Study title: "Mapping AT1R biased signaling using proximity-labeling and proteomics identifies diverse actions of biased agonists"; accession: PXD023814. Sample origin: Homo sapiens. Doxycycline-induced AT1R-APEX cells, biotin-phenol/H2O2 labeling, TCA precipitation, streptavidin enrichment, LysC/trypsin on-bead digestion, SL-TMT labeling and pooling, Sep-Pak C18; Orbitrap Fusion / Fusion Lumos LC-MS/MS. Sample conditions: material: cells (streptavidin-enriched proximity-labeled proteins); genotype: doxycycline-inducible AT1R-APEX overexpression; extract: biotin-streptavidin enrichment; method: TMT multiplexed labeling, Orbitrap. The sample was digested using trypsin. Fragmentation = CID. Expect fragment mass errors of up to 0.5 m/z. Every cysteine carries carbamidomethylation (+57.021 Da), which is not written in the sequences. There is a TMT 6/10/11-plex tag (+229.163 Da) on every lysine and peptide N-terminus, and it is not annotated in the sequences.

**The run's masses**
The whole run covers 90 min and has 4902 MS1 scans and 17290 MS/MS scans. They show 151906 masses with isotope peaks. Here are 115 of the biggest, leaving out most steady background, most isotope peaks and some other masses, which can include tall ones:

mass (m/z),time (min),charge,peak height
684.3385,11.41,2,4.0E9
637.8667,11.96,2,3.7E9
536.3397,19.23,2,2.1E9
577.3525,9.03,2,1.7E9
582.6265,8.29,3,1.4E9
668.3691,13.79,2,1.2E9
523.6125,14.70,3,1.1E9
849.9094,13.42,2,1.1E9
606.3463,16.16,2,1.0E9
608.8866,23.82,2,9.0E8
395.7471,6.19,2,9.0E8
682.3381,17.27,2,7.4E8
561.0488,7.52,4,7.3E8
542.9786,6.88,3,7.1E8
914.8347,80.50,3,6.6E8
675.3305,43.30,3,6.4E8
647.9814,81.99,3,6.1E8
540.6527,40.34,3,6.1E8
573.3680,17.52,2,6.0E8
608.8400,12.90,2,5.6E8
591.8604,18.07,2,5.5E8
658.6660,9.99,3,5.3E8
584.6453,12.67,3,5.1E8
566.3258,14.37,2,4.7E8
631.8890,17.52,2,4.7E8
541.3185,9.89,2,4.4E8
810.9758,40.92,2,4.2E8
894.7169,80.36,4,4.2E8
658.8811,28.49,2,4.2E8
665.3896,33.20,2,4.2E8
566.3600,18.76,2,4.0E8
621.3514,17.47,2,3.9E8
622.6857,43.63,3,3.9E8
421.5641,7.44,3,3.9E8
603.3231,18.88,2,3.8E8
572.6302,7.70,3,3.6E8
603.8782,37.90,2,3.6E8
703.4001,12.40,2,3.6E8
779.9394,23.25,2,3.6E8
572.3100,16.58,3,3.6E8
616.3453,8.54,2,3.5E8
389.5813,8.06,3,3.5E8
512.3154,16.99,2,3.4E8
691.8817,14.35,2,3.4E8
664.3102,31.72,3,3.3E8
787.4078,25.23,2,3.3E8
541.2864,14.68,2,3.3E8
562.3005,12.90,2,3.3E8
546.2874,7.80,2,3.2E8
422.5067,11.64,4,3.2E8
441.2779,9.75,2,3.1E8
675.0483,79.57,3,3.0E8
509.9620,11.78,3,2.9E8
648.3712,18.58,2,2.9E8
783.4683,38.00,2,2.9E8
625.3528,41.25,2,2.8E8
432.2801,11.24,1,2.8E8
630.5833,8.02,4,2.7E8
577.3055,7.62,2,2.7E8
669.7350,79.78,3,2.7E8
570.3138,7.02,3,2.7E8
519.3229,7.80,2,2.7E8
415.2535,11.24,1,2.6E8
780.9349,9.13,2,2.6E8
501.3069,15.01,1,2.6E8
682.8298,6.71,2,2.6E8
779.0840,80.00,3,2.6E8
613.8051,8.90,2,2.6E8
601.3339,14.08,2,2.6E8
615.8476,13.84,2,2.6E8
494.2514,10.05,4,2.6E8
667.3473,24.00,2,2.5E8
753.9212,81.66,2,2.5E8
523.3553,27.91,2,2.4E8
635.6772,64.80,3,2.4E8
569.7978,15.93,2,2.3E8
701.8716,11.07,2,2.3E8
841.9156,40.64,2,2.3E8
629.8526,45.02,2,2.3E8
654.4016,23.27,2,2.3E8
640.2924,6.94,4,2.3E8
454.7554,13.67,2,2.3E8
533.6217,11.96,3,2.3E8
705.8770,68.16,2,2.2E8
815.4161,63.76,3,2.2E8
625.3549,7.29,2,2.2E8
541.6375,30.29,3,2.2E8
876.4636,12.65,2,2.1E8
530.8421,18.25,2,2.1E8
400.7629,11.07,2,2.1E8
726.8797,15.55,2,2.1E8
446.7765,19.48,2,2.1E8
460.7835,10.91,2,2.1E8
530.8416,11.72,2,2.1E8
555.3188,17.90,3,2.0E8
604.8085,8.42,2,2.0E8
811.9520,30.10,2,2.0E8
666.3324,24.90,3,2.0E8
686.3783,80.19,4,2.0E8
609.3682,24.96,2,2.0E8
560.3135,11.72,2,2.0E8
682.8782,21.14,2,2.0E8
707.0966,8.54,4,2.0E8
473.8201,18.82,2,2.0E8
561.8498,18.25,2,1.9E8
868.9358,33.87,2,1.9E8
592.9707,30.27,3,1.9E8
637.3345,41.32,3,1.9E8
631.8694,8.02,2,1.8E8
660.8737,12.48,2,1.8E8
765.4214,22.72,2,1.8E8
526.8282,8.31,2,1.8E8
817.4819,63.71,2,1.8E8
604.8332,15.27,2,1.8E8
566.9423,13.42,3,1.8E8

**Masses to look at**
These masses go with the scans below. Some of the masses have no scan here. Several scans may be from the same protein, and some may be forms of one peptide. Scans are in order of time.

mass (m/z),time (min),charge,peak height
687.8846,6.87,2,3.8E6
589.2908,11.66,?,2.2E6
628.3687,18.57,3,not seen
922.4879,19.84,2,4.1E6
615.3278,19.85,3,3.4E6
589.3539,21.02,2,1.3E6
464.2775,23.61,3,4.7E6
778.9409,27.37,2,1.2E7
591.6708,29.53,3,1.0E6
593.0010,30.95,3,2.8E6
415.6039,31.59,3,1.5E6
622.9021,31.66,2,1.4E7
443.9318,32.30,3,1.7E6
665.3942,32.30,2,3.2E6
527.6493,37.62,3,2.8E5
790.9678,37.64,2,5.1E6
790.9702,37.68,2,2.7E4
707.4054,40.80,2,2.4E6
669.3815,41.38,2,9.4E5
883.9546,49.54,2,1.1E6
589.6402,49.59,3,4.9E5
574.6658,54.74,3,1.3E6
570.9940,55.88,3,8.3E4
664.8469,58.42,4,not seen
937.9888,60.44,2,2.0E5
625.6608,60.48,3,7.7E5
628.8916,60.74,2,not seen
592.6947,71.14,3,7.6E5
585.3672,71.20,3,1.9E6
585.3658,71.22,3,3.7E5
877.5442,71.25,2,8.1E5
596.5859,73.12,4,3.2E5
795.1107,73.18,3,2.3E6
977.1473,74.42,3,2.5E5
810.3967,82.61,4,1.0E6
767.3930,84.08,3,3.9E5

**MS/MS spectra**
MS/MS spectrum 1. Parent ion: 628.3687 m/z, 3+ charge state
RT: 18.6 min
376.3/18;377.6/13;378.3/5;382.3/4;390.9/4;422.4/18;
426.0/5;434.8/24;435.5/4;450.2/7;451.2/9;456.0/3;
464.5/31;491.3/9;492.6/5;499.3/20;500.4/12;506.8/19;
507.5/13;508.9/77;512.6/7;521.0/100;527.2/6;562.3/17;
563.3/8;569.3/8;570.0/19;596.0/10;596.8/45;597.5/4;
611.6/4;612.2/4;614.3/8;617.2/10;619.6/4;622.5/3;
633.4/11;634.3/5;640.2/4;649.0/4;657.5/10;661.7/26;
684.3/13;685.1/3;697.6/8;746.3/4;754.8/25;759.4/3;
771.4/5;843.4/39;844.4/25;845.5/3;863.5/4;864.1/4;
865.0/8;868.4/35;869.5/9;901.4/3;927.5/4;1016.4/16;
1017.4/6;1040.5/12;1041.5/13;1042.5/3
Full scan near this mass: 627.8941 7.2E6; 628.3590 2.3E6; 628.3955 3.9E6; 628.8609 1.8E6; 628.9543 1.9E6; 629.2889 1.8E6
Fragment matches:
mz,ion
376.3,y1
422.4,y6^2+
464.5,b5^2+
491.3,y2
521.0,b6^2+
562.3,y3
563.3,y3 13C
569.3,b7^2+
633.4,y4
661.7,b9^2+
754.8,b11^2+
843.4,y6
844.4,y6 13C
927.5,b5
1040.5,b6
Sequence: RHEQFIPIAADK
ID confidence: near certain, 99%
Protein: Protein PRRC2C (PRRC2C, Q9Y520)

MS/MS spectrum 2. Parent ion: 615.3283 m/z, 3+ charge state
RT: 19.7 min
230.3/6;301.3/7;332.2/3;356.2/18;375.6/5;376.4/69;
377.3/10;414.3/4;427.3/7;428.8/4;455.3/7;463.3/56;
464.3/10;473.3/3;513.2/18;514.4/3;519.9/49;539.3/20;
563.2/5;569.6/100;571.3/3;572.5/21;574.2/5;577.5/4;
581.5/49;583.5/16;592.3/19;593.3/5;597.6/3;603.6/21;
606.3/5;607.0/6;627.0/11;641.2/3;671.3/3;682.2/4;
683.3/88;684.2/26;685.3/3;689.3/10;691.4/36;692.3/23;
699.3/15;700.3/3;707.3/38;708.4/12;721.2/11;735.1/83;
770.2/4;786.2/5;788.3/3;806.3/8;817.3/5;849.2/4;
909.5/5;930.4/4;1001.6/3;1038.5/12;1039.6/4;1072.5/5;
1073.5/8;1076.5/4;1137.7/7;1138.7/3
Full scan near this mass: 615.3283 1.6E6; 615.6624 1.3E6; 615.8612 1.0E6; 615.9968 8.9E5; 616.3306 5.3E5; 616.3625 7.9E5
Fragment matches:
mz,ion
376.4,y1
377.3,y1 13C
455.3,b7^2+
463.3,y2
464.3,y2 13C
513.2,b3
519.9,b8^2+
569.6,b9^2+
572.5,y8-18^2+
581.5,y8^2+
592.3,y3
593.3,y3 13C
627.0,b10^2+
682.2,b11-18^2+
683.3,b5
684.2,b5 13C
689.3,y4-18
691.4,b11^2+
707.3,y4
708.4,y4 13C
735.1,b12^2+
909.5,b7
1038.5,b8
1039.6,b8 13C
1137.7,b9
1138.7,b9 13C
Sequence: APDVAPEEVDESK
ID confidence: near certain, 99%
Protein: Neurabin-2 (PPP1R9B, Q96SB3)

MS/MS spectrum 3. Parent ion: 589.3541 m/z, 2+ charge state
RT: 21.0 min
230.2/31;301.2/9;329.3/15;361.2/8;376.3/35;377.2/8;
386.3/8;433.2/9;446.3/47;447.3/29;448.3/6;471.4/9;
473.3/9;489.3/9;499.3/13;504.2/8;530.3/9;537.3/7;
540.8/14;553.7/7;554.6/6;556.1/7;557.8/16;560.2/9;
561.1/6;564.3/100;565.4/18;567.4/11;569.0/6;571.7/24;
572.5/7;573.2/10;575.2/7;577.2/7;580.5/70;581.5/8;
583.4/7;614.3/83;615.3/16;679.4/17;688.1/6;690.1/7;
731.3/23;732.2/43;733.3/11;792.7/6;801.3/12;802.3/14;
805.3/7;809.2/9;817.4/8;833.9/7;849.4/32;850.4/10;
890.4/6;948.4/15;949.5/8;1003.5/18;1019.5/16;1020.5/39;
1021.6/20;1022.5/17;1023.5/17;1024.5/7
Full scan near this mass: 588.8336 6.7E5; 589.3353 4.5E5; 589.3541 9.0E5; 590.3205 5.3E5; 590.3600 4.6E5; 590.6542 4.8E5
Fragment matches:
mz,ion
301.2,a1
329.3,b1
376.3,y1
377.2,y1 13C
386.3,b2
471.4,a3
489.3,y2-18
499.3,b3
564.3,y3
565.4,y3 13C
580.5,precursor-18^2+
614.3,b4
615.3,b4 13C
679.4,y4
802.3,b6
849.4,y6
850.4,y6 13C
Sequence: VGIDGMK
ID confidence: very likely, 95%
Protein: FYVE, RhoGEF and PH domain-containing protein 4 (FGD4, Q96M96)

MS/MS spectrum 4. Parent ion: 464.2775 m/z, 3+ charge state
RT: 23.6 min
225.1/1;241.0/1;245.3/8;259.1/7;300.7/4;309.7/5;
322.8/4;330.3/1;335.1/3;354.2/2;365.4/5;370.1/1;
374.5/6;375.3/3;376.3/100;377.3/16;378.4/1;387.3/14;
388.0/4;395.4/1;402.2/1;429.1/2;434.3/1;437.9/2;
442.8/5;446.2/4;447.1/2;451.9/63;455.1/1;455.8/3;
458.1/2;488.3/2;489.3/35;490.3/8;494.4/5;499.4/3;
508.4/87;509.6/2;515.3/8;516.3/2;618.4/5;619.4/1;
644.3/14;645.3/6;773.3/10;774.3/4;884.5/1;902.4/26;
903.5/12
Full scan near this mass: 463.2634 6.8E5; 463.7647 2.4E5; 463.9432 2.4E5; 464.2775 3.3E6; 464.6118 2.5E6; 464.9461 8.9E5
Fragment matches:
mz,ion
245.3,y2^2+
309.7,y3^2+
322.8,b4^2+
376.3,y1
377.3,y1 13C
387.3,b5^2+
442.8,b6-18^2+
451.9,b6^2+
489.3,y2
490.3,y2 13C
508.4,b7^2+
515.3,b3
516.3,b3 13C
618.4,y3
619.4,y3 13C
644.3,b4
645.3,b4 13C
773.3,b5
774.3,b5 13C
902.4,b6
903.5,b6 13C
Sequence: TALEEEIK
ID confidence: near certain, 99%
Protein: Ras GTPase-activating-like protein IQGAP2 (IQGAP2, Q13576)

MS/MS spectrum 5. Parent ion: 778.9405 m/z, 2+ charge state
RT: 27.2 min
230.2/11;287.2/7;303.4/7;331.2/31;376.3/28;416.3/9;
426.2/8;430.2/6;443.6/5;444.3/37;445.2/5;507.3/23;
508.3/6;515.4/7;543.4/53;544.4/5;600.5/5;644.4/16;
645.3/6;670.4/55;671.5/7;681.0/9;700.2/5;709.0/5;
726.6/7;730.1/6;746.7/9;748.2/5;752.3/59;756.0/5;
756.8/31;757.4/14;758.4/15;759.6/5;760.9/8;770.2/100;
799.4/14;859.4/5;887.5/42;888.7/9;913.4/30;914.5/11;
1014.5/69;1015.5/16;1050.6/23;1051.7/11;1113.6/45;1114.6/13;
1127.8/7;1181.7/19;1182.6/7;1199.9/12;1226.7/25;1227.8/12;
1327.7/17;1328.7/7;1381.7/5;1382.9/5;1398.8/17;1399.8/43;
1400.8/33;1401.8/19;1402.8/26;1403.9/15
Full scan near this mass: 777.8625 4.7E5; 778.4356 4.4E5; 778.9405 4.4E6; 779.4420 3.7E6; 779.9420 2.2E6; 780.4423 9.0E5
Fragment matches:
mz,ion
303.4,a1
331.2,b1
376.3,y1
416.3,a2
426.2,b2-18
444.3,b2
445.2,b2 13C
507.3,y2
508.3,y2 13C
515.4,a3
543.4,b3
544.4,b3 13C
644.4,b4
645.3,b4 13C
670.4,y3
671.5,y3 13C
758.4,b5
770.2,precursor-18^2+
799.4,y4
859.4,a6
887.5,b6
913.4,y5
914.5,y5 13C
1014.5,y6
1015.5,y6 13C
1050.6,b7
1051.7,b7 13C
1113.6,y7
1114.6,y7 13C
1181.7,b8
1182.6,b8 13C
1226.7,y8
1227.8,y8 13C
Sequence: TIVTNEYMK
ID confidence: very likely, 90%
Next best: TVITNEYMK [long shot, 10%]
Another sequence also explains some of the peaks.
Protein: Phosphatidylinositol transfer protein beta isoform (PITPNB, P48739)

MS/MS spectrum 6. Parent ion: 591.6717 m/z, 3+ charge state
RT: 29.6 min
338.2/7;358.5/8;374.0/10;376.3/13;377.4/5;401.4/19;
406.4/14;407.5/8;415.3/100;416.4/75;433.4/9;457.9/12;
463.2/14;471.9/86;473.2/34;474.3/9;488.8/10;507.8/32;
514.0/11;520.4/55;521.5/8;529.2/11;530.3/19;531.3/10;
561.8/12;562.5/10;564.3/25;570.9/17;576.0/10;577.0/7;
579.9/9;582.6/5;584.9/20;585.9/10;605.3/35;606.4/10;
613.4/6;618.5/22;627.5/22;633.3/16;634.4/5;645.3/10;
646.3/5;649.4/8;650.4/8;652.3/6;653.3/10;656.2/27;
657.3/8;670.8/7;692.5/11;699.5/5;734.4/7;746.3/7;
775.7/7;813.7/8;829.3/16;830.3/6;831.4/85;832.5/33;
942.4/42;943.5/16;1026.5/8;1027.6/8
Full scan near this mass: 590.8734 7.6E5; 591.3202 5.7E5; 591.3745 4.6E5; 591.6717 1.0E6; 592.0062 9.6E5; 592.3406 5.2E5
Fragment matches:
mz,ion
376.3,y1
415.3,b5^2+
463.2,y2
471.9,b6^2+
473.2,y7^2+
520.4,b7^2+ or y3
561.8,b8-18^2+
570.9,b8^2+
584.9,y9^2+
605.3,b3
606.4,b3 13C
618.5,b9-18^2+
627.5,b9^2+
633.3,y4
634.4,y4 13C
699.5,b11^2+
734.4,y5
829.3,b5
830.3,b5 13C
831.4,y6
832.5,y6 13C
942.4,b6
943.5,b6 13C
Sequence: YPDSHLPTLGSK
ID confidence: near certain, 99%
Protein: Sickle tail protein homolog (KIAA1217, Q5T5P2)

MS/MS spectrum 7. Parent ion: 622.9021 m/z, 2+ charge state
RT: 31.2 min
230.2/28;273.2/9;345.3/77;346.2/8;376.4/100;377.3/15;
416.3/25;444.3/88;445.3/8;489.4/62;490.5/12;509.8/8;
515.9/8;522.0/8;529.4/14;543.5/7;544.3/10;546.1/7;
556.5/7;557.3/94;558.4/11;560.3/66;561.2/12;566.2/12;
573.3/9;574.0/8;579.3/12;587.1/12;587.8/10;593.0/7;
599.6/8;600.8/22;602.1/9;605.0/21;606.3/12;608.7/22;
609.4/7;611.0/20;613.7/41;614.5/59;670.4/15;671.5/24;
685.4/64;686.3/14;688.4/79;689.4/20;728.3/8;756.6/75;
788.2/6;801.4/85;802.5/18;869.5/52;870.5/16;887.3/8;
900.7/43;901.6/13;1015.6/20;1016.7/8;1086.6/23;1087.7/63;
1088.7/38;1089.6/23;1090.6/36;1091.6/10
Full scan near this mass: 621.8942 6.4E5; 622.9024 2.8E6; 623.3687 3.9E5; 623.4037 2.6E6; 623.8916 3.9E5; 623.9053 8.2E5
Fragment matches:
mz,ion
345.3,b1
376.4,y1
377.3,y1 13C
416.3,a2
444.3,b2
445.3,b2 13C
489.4,y2
490.5,y2 13C
529.4,a3
543.5,y3-17
557.3,b3
558.4,b3 13C
560.3,y3
561.2,y3 13C
613.7,precursor-18^2+
671.5,y4-17
685.4,b4
686.3,b4 13C
688.4,y4
689.4,y4 13C
728.3,a5
756.6,b5
801.4,y5
802.5,y5 13C
869.5,b6
870.5,b6 13C
900.7,y6
901.6,y6 13C
Sequence: DVIQAIK
ID confidence: near certain, 99%
Protein: 1-phosphatidylinositol 4,5-bisphosphate phosphodiesterase beta-4 (PLCB4, Q15147)

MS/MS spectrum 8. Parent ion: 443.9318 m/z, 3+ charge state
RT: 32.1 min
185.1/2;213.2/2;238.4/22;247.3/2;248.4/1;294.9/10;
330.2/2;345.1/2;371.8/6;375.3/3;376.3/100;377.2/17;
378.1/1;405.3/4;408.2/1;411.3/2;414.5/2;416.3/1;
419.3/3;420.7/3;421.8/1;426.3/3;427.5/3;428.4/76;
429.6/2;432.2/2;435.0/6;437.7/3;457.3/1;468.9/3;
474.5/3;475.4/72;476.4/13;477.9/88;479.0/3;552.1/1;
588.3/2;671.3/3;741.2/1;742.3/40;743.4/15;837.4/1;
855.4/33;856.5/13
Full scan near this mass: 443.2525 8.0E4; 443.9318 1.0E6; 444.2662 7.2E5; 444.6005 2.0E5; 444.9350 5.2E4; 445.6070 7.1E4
Fragment matches:
mz,ion
238.4,y2^2+
294.9,y3^2+
371.8,b4^2+
376.3,y1
377.2,y1 13C
419.3,b5-18^2+
428.4,b5^2+
468.9,b6-18^2+
475.4,y2
476.4,y2 13C
477.9,b6^2+
671.3,b3
742.3,b4
743.4,b4 13C
855.4,b5
856.5,b5 13C
Sequence: YYDALVK
ID confidence: near certain, 99%
Protein: Ras GTPase-activating-like protein IQGAP2 (IQGAP2, Q13576)

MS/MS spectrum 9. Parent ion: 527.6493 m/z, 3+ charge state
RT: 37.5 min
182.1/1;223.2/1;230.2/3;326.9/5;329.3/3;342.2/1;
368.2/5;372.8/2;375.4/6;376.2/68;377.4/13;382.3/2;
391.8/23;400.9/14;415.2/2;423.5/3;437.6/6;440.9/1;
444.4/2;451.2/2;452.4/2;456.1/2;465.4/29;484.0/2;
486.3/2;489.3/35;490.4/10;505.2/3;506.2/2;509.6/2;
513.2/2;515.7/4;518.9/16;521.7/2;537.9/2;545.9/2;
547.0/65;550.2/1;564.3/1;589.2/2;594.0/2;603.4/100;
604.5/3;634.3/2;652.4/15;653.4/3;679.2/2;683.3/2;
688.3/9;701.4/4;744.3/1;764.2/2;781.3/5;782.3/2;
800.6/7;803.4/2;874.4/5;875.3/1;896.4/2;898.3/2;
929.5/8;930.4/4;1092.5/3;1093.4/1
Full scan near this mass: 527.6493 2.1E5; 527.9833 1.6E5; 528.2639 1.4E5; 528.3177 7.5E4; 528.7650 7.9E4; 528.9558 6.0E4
Fragment matches:
mz,ion
326.9,y3^2+
329.3,b1
376.2,y1
377.4,y1 13C
391.8,b6-18^2+
400.9,b6^2+
465.4,b7^2+
489.3,y2
490.4,y2 13C
513.2,b3
521.7,precursor-18^3+
537.9,b8-18^2+
547.0,b8^2+
603.4,b9^2+
652.4,y3
653.4,y3 13C
701.4,b5
781.3,y4
782.3,y4 13C
800.6,b6
929.5,b7
930.4,b7 13C
1092.5,b8
1093.4,b8 13C
Sequence: VPSSTVEYLK
ID confidence: near certain, 99%
Protein: Mth938 domain-containing protein (AAMDC, Q9H7C9)

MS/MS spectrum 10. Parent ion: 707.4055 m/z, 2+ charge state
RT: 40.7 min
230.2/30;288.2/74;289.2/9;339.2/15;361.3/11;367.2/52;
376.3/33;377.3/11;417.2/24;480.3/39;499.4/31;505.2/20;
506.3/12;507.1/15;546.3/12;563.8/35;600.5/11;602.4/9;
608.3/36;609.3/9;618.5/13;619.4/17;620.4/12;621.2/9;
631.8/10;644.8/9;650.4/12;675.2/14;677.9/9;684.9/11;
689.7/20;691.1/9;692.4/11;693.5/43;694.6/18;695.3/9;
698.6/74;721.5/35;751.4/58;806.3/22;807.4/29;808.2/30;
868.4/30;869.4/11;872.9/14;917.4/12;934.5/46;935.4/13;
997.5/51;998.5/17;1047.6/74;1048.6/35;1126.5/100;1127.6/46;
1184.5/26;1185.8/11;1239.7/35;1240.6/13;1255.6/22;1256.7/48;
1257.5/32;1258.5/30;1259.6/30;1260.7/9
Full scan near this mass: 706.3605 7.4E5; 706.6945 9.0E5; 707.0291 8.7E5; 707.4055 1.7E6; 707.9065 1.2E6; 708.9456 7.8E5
Fragment matches:
mz,ion
288.2,y2
339.2,a1
361.3,b4^2+
367.2,b1
417.2,y3
480.3,b2
499.4,b6^2+
546.3,y4
563.8,b7^2+
608.3,b3
609.3,b3 13C
693.5,y5
694.6,y5 13C
698.6,precursor-18^2+
721.5,b4
806.3,y6
868.4,b5
869.4,b5 13C
934.5,y7
935.4,y7 13C
997.5,b6
998.5,b6 13C
1047.6,y8
1048.6,y8 13C
1126.5,b7
1127.6,b7 13C
1239.7,b8
1240.6,b8 13C
Sequence: HLQLFEELR
ID confidence: near certain, 99%
Protein: Pyruvate kinase PKM (PKM, P14618)

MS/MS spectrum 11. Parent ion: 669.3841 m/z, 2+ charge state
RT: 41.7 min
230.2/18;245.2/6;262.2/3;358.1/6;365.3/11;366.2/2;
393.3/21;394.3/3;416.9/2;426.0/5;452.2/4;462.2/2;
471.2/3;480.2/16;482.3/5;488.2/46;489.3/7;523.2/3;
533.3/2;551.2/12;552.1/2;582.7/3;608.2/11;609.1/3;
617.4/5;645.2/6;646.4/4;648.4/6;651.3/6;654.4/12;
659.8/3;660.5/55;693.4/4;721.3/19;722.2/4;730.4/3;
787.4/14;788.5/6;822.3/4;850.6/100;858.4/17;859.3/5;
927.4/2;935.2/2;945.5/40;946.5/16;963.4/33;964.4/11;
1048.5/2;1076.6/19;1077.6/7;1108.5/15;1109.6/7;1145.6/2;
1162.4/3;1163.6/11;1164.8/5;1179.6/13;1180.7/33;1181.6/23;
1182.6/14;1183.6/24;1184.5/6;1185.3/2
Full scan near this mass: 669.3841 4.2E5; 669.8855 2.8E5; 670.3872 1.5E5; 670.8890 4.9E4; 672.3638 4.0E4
Fragment matches:
mz,ion
262.2,y2
358.1,y3-17
365.3,a1
393.3,b1
452.2,a2
462.2,b2-18
471.2,y4-17
480.2,b2
488.2,y4
489.3,y4 13C
523.2,a3
533.3,b3-18
551.2,b3
552.1,b3 13C
608.2,b4
609.1,b4 13C
617.4,y5
660.5,precursor-18^2+
693.4,a5
721.3,b5
722.2,b5 13C
730.4,y6
787.4,y7
788.5,y7 13C
822.3,a6
858.4,y8
859.3,y8 13C
927.4,y9-18
945.5,y9
946.5,y9 13C
963.4,b7
964.4,b7 13C
1076.6,b8
1077.6,b8 13C
1145.6,b9-18
1163.6,b9
1164.8,b9 13C
Sequence: YSAGLELLSR
ID confidence: near certain, 99%
Protein: Dysbindin (DTNBP1, Q96EV8)

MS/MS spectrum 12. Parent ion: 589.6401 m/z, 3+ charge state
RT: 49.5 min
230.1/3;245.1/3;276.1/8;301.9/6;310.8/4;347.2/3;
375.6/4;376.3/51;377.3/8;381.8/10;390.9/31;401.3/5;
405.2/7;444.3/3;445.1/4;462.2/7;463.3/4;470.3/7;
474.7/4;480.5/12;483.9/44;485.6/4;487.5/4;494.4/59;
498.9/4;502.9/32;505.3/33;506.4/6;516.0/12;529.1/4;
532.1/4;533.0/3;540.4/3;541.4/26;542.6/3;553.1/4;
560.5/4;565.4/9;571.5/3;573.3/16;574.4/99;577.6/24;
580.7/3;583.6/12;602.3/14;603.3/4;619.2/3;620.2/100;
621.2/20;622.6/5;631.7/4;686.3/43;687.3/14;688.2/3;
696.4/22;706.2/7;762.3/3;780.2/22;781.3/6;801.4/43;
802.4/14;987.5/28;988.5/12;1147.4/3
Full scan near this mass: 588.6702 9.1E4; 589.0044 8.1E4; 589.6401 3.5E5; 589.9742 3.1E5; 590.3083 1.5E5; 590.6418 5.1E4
Fragment matches:
mz,ion
376.3,y1
377.3,y1 13C
390.9,y4^2+
401.3,b5^2+
483.9,y5^2+
494.4,b6^2+
505.3,y2
506.4,y2 13C
541.4,y6^2+
565.4,b7-18^2+
573.3,b3
574.4,b7^2+
583.6,precursor-18^3+
602.3,y3-18
620.2,y3
621.2,y3 13C
631.7,b8^2+
686.3,b4
687.3,b4 13C
696.4,b9^2+
762.3,y4-18
780.2,y4
781.3,y4 13C
801.4,b5
802.4,b5 13C
987.5,b6
988.5,b6 13C
1147.4,b7
Sequence: ETLIDWCDEK
ID confidence: near certain, 99%
Protein: Gephyrin (GPHN, Q9NQX3)

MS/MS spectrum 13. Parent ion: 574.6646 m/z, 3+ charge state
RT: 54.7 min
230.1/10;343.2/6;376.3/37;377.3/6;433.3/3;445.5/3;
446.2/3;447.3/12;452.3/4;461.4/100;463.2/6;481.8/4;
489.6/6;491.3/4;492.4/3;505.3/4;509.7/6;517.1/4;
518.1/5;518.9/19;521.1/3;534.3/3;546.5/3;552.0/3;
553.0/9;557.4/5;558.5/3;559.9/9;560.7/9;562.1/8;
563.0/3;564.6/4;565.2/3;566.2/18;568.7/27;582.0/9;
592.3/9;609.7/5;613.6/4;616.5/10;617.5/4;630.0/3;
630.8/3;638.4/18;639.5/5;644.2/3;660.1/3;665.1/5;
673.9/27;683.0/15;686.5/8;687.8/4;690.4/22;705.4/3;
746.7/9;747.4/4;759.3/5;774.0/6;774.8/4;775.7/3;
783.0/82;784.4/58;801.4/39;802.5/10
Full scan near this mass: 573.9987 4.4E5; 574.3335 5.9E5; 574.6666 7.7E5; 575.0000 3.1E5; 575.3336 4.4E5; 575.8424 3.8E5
Fragment matches: -
Sequence: unknown

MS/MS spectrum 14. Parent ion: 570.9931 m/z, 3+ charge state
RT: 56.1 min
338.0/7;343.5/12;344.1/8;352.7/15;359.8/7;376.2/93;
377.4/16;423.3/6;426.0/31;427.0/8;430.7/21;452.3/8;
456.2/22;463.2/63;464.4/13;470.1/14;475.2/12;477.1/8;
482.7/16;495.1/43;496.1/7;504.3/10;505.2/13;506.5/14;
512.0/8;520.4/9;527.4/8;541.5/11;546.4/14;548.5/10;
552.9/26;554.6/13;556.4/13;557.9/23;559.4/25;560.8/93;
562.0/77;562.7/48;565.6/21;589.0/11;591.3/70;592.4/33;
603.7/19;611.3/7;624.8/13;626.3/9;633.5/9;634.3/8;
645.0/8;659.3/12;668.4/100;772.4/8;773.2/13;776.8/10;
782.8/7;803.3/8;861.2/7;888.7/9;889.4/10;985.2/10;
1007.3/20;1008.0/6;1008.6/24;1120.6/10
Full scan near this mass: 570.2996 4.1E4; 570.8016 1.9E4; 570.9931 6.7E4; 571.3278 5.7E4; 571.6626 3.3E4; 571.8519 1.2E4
Fragment matches:
mz,ion
352.7,y4^2+
376.2,y1
377.4,y1 13C
426.0,y5^2+
430.7,b6^2+
463.2,y2
470.1,y6^2+
495.1,b7-18^2+
504.3,b7^2+
560.8,b8^2+
591.3,y3
592.4,y3 13C
624.8,b9^2+
659.3,b10-18^2+
668.4,b10^2+
773.2,b5
1007.3,b7
1120.6,b8
Sequence: DISDISFIQSK
ID confidence: near certain, 99%
Protein: Centrosome-associated protein ALMS1 (ALMS1, Q8TCU4)

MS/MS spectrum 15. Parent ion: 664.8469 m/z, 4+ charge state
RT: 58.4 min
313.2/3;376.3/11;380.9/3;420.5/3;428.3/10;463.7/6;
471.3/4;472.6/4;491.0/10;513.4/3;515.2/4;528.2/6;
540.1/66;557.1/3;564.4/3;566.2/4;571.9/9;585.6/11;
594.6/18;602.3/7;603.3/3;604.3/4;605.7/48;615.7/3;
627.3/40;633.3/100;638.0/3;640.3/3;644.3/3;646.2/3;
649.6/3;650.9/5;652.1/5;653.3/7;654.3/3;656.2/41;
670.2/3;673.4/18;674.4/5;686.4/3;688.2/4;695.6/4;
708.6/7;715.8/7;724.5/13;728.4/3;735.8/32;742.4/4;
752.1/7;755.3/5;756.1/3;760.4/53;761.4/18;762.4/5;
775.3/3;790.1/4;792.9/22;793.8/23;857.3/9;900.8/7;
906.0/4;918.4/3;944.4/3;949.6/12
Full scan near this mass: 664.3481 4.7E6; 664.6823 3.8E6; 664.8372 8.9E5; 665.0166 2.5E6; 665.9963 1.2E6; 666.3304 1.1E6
Fragment matches:
mz,ion
376.3,y1
471.3,b2
571.9,y12^3+
594.6,b9^2+ or y13-18^3+
602.3,b3
603.3,b3 13C
633.3,y14^3+
673.4,b4
674.4,b4 13C
724.5,b11^2+
735.8,y10^2+
742.4,b5-18
755.3,y4
756.1,y4 13C
760.4,b5
761.4,b5 13C
792.9,y11^2+
857.3,y12^2+ or b6
944.4,b7
Sequence: QLMASPSQDMEMPLINQHK
ID confidence: near certain, 99%
Protein: Tyrosine-protein kinase transmembrane receptor ROR2 (ROR2, Q01974)

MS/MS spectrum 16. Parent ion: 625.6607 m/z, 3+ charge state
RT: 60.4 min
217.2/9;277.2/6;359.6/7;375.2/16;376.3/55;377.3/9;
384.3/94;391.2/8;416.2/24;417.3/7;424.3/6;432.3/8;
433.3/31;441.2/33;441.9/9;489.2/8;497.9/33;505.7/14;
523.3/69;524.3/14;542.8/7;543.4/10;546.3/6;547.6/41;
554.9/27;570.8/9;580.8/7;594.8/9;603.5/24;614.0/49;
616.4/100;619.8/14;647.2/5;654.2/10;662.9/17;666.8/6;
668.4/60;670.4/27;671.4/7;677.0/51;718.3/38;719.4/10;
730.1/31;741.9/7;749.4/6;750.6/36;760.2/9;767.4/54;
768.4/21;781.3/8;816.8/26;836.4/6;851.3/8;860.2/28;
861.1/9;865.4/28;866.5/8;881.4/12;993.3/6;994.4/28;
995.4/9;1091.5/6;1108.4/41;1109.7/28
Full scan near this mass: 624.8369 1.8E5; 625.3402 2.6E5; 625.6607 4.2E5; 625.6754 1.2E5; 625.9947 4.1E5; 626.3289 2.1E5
Fragment matches:
mz,ion
359.6,b5^2+
376.3,y1
377.3,y1 13C
384.3,y4^2+
424.3,b6-18^2+
433.3,b6^2+
441.2,y5^2+
497.9,b7^2+
505.7,y6^2+
523.3,y2
524.3,y2 13C
554.9,b8^2+
603.5,b9^2+
619.8,precursor-18^3+
647.2,b4
662.9,y9-18^2+
670.4,y3
671.4,y3 13C
677.0,b10^2+
718.3,b5
719.4,b5 13C
749.4,y4-18
750.6,b11^2+
767.4,y4
768.4,y4 13C
865.4,b6
866.5,b6 13C
881.4,y5
994.4,b7
995.4,b7 13C
1091.5,b8-17
1108.4,b8
Sequence: STDNAFENPFFK
ID confidence: near certain, 99%
Protein: Disabled homolog 2 (DAB2, P98082)

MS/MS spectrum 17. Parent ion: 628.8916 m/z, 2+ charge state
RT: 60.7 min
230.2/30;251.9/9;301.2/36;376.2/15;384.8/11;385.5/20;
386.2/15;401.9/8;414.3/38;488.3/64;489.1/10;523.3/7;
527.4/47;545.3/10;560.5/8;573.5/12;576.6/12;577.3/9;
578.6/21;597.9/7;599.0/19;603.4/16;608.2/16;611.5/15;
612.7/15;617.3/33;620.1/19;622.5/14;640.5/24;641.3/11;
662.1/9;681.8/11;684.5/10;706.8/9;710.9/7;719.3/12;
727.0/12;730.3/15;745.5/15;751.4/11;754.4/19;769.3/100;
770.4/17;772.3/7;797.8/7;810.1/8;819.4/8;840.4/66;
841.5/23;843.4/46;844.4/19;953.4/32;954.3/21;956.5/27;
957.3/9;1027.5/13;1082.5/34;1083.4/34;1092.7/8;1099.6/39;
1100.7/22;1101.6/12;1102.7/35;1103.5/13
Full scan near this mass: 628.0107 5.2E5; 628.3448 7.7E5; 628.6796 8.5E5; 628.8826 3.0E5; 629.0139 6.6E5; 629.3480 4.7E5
Fragment matches:
mz,ion
301.2,b1
386.2,a2
414.3,b2
488.3,y4
489.1,y4 13C
527.4,b3
617.3,y5
620.1,precursor-18^2+
622.5,b4-18
640.5,b4
730.3,y6
751.4,b5-18
769.3,b5
770.4,b5 13C
840.4,b6
841.5,b6 13C
843.4,y7
844.4,y7 13C
953.4,b7
954.3,b7 13C
956.5,y8
1082.5,b8
Sequence: AILLEAIER
ID confidence: near certain, 99%
Protein: Proton-coupled zinc antiporter SLC30A1 (SLC30A1, Q9Y6M5)

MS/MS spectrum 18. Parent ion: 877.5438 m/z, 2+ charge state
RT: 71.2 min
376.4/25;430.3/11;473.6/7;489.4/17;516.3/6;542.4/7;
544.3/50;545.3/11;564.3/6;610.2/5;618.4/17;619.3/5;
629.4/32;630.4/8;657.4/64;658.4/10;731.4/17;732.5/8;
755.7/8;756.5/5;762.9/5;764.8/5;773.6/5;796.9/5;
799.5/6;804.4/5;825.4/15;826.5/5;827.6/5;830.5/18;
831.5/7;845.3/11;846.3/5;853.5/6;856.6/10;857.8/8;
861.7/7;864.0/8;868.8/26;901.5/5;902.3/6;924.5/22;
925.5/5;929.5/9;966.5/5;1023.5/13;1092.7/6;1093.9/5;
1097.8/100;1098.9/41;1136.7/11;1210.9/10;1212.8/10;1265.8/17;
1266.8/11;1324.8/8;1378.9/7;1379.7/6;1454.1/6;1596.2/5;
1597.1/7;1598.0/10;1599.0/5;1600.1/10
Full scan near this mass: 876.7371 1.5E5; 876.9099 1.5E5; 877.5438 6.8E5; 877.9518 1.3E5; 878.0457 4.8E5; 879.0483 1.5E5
Fragment matches:
mz,ion
376.4,y1
430.3,b2
489.4,y2
516.3,a3
544.3,b3
545.3,b3 13C
618.4,y3
619.3,y3 13C
629.4,a4
657.4,b4
658.4,b4 13C
731.4,y4
732.5,y4 13C
825.4,b6
826.5,b6 13C
830.5,y5
831.5,y5 13C
868.8,precursor-18^2+
924.5,b7
925.5,b7 13C
929.5,y6
1023.5,b8
1097.8,y8
1098.9,y8 13C
1136.7,b9
1210.9,y9
1265.8,b10
1266.8,b10 13C
1324.8,y10
1378.9,b11
1379.7,b11 13C
1454.1,y11
Sequence: AENIPAVVIEIK
ID confidence: near certain, 99%
Protein: Proton-coupled zinc antiporter SLC30A1 (SLC30A1, Q9Y6M5)

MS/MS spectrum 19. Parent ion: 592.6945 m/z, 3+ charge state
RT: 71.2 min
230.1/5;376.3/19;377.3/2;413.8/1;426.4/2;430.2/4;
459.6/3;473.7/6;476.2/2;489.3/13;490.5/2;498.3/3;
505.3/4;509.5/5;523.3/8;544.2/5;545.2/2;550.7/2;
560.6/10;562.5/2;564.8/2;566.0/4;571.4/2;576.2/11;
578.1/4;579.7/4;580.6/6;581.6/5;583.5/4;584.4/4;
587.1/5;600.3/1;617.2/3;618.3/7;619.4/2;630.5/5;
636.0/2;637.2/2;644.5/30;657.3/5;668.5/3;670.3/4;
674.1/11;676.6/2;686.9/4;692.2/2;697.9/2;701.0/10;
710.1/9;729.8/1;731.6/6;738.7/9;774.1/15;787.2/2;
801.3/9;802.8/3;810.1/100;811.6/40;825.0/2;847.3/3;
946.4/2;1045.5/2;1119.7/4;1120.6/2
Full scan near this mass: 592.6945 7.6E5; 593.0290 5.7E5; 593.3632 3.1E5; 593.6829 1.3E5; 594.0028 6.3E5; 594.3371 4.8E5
Fragment matches: -
Sequence: unknown

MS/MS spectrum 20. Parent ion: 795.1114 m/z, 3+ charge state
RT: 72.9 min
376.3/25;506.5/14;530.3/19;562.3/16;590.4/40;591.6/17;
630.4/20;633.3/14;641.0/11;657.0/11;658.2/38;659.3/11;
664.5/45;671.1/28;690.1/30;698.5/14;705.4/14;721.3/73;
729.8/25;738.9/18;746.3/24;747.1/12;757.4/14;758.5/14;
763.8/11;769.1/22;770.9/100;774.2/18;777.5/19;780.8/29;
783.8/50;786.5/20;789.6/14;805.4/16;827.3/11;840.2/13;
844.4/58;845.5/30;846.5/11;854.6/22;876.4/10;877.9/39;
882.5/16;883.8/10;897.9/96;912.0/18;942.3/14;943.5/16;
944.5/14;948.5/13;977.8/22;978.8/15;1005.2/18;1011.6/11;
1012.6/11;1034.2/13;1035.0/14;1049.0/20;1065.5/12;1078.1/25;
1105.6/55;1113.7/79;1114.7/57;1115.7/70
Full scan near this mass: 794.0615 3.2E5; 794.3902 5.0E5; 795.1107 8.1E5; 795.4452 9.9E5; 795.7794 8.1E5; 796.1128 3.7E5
Fragment matches:
mz,ion
376.3,y1
590.4,y3
630.4,b4
877.9,y13^2+
897.9,b14^2+
942.3,y14^2+
977.8,y15^2+
1034.2,y16^2+
1065.5,y7
Sequence: SLAEGNLLYQPQLDTLK plus a sodium ion in place of a proton (+21.982 Da), site not determined
ID confidence: very likely, 90%
Protein: Vacuolar protein sorting-associated protein 37B (VPS37B, Q9H9H4)

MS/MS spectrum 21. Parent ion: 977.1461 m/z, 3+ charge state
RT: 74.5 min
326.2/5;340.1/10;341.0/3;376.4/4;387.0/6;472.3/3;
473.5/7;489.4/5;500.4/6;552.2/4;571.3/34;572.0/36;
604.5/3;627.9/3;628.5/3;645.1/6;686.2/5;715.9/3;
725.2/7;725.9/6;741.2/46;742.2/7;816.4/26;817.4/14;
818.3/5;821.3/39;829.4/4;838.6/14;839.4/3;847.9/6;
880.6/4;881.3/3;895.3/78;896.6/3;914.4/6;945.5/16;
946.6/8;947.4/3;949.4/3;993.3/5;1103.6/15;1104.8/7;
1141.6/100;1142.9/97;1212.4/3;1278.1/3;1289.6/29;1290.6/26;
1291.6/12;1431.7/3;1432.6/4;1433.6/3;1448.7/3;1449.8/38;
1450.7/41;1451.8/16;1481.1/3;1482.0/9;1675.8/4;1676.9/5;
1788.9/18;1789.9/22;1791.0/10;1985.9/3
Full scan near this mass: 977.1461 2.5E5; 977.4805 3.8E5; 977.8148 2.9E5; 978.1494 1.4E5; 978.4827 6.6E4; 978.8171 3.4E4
Fragment matches:
mz,ion
376.4,y1
472.3,y2-17
473.5,y6^2+
489.4,y2
571.3,y8^2+
604.5,y3
627.9,y9^2+
741.2,y11^2+
816.4,y5
817.4,y5 13C
821.3,y12^2+
829.4,b13-18^2+
838.6,b13^2+
895.3,b14^2+
945.5,y6
946.6,y6 13C
949.4,y14^2+
1103.6,b9
1104.8,b9 13C
1141.6,y8
1289.6,b10
1290.6,b10 13C
1431.7,b11-18
1449.8,b11
1450.7,b11 13C
1675.8,b13
1788.9,b14
1789.9,b14 13C
Sequence: LDSEEGDGAWCPEIPVEPDDLK
ID confidence: near certain, 99%
Protein: Discoidin domain-containing receptor 2 (DDR2, Q16832)

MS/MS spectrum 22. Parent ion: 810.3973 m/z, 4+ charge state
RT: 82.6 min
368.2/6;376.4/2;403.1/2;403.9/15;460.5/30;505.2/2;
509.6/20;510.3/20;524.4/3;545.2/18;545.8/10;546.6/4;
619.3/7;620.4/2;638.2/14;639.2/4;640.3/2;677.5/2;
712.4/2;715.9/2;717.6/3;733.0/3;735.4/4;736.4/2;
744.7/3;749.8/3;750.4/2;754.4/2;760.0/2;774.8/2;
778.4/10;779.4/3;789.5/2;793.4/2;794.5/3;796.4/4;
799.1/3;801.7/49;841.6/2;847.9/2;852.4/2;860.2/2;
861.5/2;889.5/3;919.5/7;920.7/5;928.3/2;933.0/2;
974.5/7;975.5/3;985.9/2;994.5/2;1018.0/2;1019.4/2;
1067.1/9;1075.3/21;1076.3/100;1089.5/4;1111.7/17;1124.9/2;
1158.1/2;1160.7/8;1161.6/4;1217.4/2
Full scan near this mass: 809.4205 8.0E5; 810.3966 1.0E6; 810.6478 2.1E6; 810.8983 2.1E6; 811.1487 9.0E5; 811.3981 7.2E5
Fragment matches:
mz,ion
403.9,b5^2+
460.5,b6^2+
524.4,b2
619.3,y5
638.2,b3
639.2,b3 13C
735.4,b4
736.4,b4 13C
778.4,a5
919.5,b6
974.5,y9
975.5,y9 13C
1075.3,y20^2+
1160.7,y22^2+
Sequence: YMNPAIVAPDGFDIIDMTAGGQINSDQR
ID confidence: very likely, 90%
Protein: Ras GTPase-activating-like protein IQGAP2 (IQGAP2, Q13576)

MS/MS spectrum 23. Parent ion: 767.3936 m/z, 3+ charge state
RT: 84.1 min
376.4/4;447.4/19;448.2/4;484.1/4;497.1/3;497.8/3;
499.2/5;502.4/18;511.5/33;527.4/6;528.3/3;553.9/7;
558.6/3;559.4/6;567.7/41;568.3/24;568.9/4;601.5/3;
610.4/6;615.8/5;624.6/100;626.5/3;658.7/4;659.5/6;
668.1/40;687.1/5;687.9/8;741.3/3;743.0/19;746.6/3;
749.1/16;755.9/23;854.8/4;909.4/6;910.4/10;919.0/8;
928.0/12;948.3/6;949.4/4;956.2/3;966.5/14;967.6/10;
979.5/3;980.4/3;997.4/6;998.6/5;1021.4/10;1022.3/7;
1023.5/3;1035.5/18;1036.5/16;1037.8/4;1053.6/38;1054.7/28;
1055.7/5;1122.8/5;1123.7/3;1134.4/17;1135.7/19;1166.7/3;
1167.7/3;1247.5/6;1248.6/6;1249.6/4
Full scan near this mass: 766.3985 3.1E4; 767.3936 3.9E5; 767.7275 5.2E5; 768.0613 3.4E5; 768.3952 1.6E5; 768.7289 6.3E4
Fragment matches: -
Sequence: unidentified

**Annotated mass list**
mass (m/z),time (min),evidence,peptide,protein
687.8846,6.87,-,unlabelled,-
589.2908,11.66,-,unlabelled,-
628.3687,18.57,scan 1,RHEQFIPIAADK,PRRC2C
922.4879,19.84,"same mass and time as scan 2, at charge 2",APDVAPEEVDESK,PPP1R9B
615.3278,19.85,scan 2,APDVAPEEVDESK,PPP1R9B
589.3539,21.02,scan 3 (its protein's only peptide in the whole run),VGIDGMK,FGD4 (rests on one peptide)
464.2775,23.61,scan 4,TALEEEIK,IQGAP2
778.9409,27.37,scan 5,TIVTNEYMK,PITPNB
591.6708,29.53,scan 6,YPDSHLPTLGSK,KIAA1217
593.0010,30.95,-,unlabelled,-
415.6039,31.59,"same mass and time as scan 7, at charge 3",DVIQAIK,PLCB4
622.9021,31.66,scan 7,DVIQAIK,PLCB4
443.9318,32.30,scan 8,YYDALVK,IQGAP2
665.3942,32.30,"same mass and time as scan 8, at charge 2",YYDALVK,IQGAP2
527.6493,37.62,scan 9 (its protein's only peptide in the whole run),VPSSTVEYLK,AAMDC (rests on one peptide)
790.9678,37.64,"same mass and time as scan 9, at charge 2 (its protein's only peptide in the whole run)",VPSSTVEYLK,AAMDC (rests on one peptide)
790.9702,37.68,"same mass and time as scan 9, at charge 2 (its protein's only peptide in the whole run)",VPSSTVEYLK,AAMDC (rests on one peptide)
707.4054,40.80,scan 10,HLQLFEELR,PKM
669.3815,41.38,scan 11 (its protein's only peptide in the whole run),YSAGLELLSR,DTNBP1 (rests on one peptide)
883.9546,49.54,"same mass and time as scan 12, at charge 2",ETLIDWCDEK,GPHN
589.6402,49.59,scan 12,ETLIDWCDEK,GPHN
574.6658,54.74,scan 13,unlabelled,-
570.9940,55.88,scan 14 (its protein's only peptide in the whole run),DISDISFIQSK,ALMS1 (rests on one peptide)
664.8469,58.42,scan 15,QLMASPSQDMEMPLINQHK,ROR2
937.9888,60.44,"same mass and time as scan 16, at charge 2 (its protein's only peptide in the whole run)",STDNAFENPFFK,DAB2 (rests on one peptide)
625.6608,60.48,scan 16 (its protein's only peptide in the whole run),STDNAFENPFFK,DAB2 (rests on one peptide)
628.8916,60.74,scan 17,AILLEAIER,SLC30A1
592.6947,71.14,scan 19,unlabelled,-
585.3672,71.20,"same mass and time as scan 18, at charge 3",AENIPAVVIEIK,SLC30A1
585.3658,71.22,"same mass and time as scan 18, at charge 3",AENIPAVVIEIK,SLC30A1
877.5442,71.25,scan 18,AENIPAVVIEIK,SLC30A1
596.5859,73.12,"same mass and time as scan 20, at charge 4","SLAEGNLLYQPQLDTLK and a sodium ion in place of a proton (+21.982 Da), position not fixed by the fragments",VPS37B
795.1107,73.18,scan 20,"SLAEGNLLYQPQLDTLK and a sodium ion in place of a proton (+21.982 Da), position not fixed by the fragments",VPS37B
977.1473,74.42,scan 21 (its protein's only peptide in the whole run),LDSEEGDGAWCPEIPVEPDDLK,DDR2 (rests on one peptide)
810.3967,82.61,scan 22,YMNPAIVAPDGFDIIDMTAGGQINSDQR,IQGAP2
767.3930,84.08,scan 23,unlabelled,-

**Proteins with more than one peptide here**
- Scans 4, 8 and 22: 3 peptides of Ras GTPase-activating-like protein IQGAP2 (IQGAP2, Q13576). These scans cover residues 579-585, 941-948 and 1108-1135 of its 1575 residues.
- Scans 17 and 18: 2 peptides of Proton-coupled zinc antiporter SLC30A1 (SLC30A1, Q9Y6M5). These scans cover residues 95-103 and 485-496 of its 507 residues.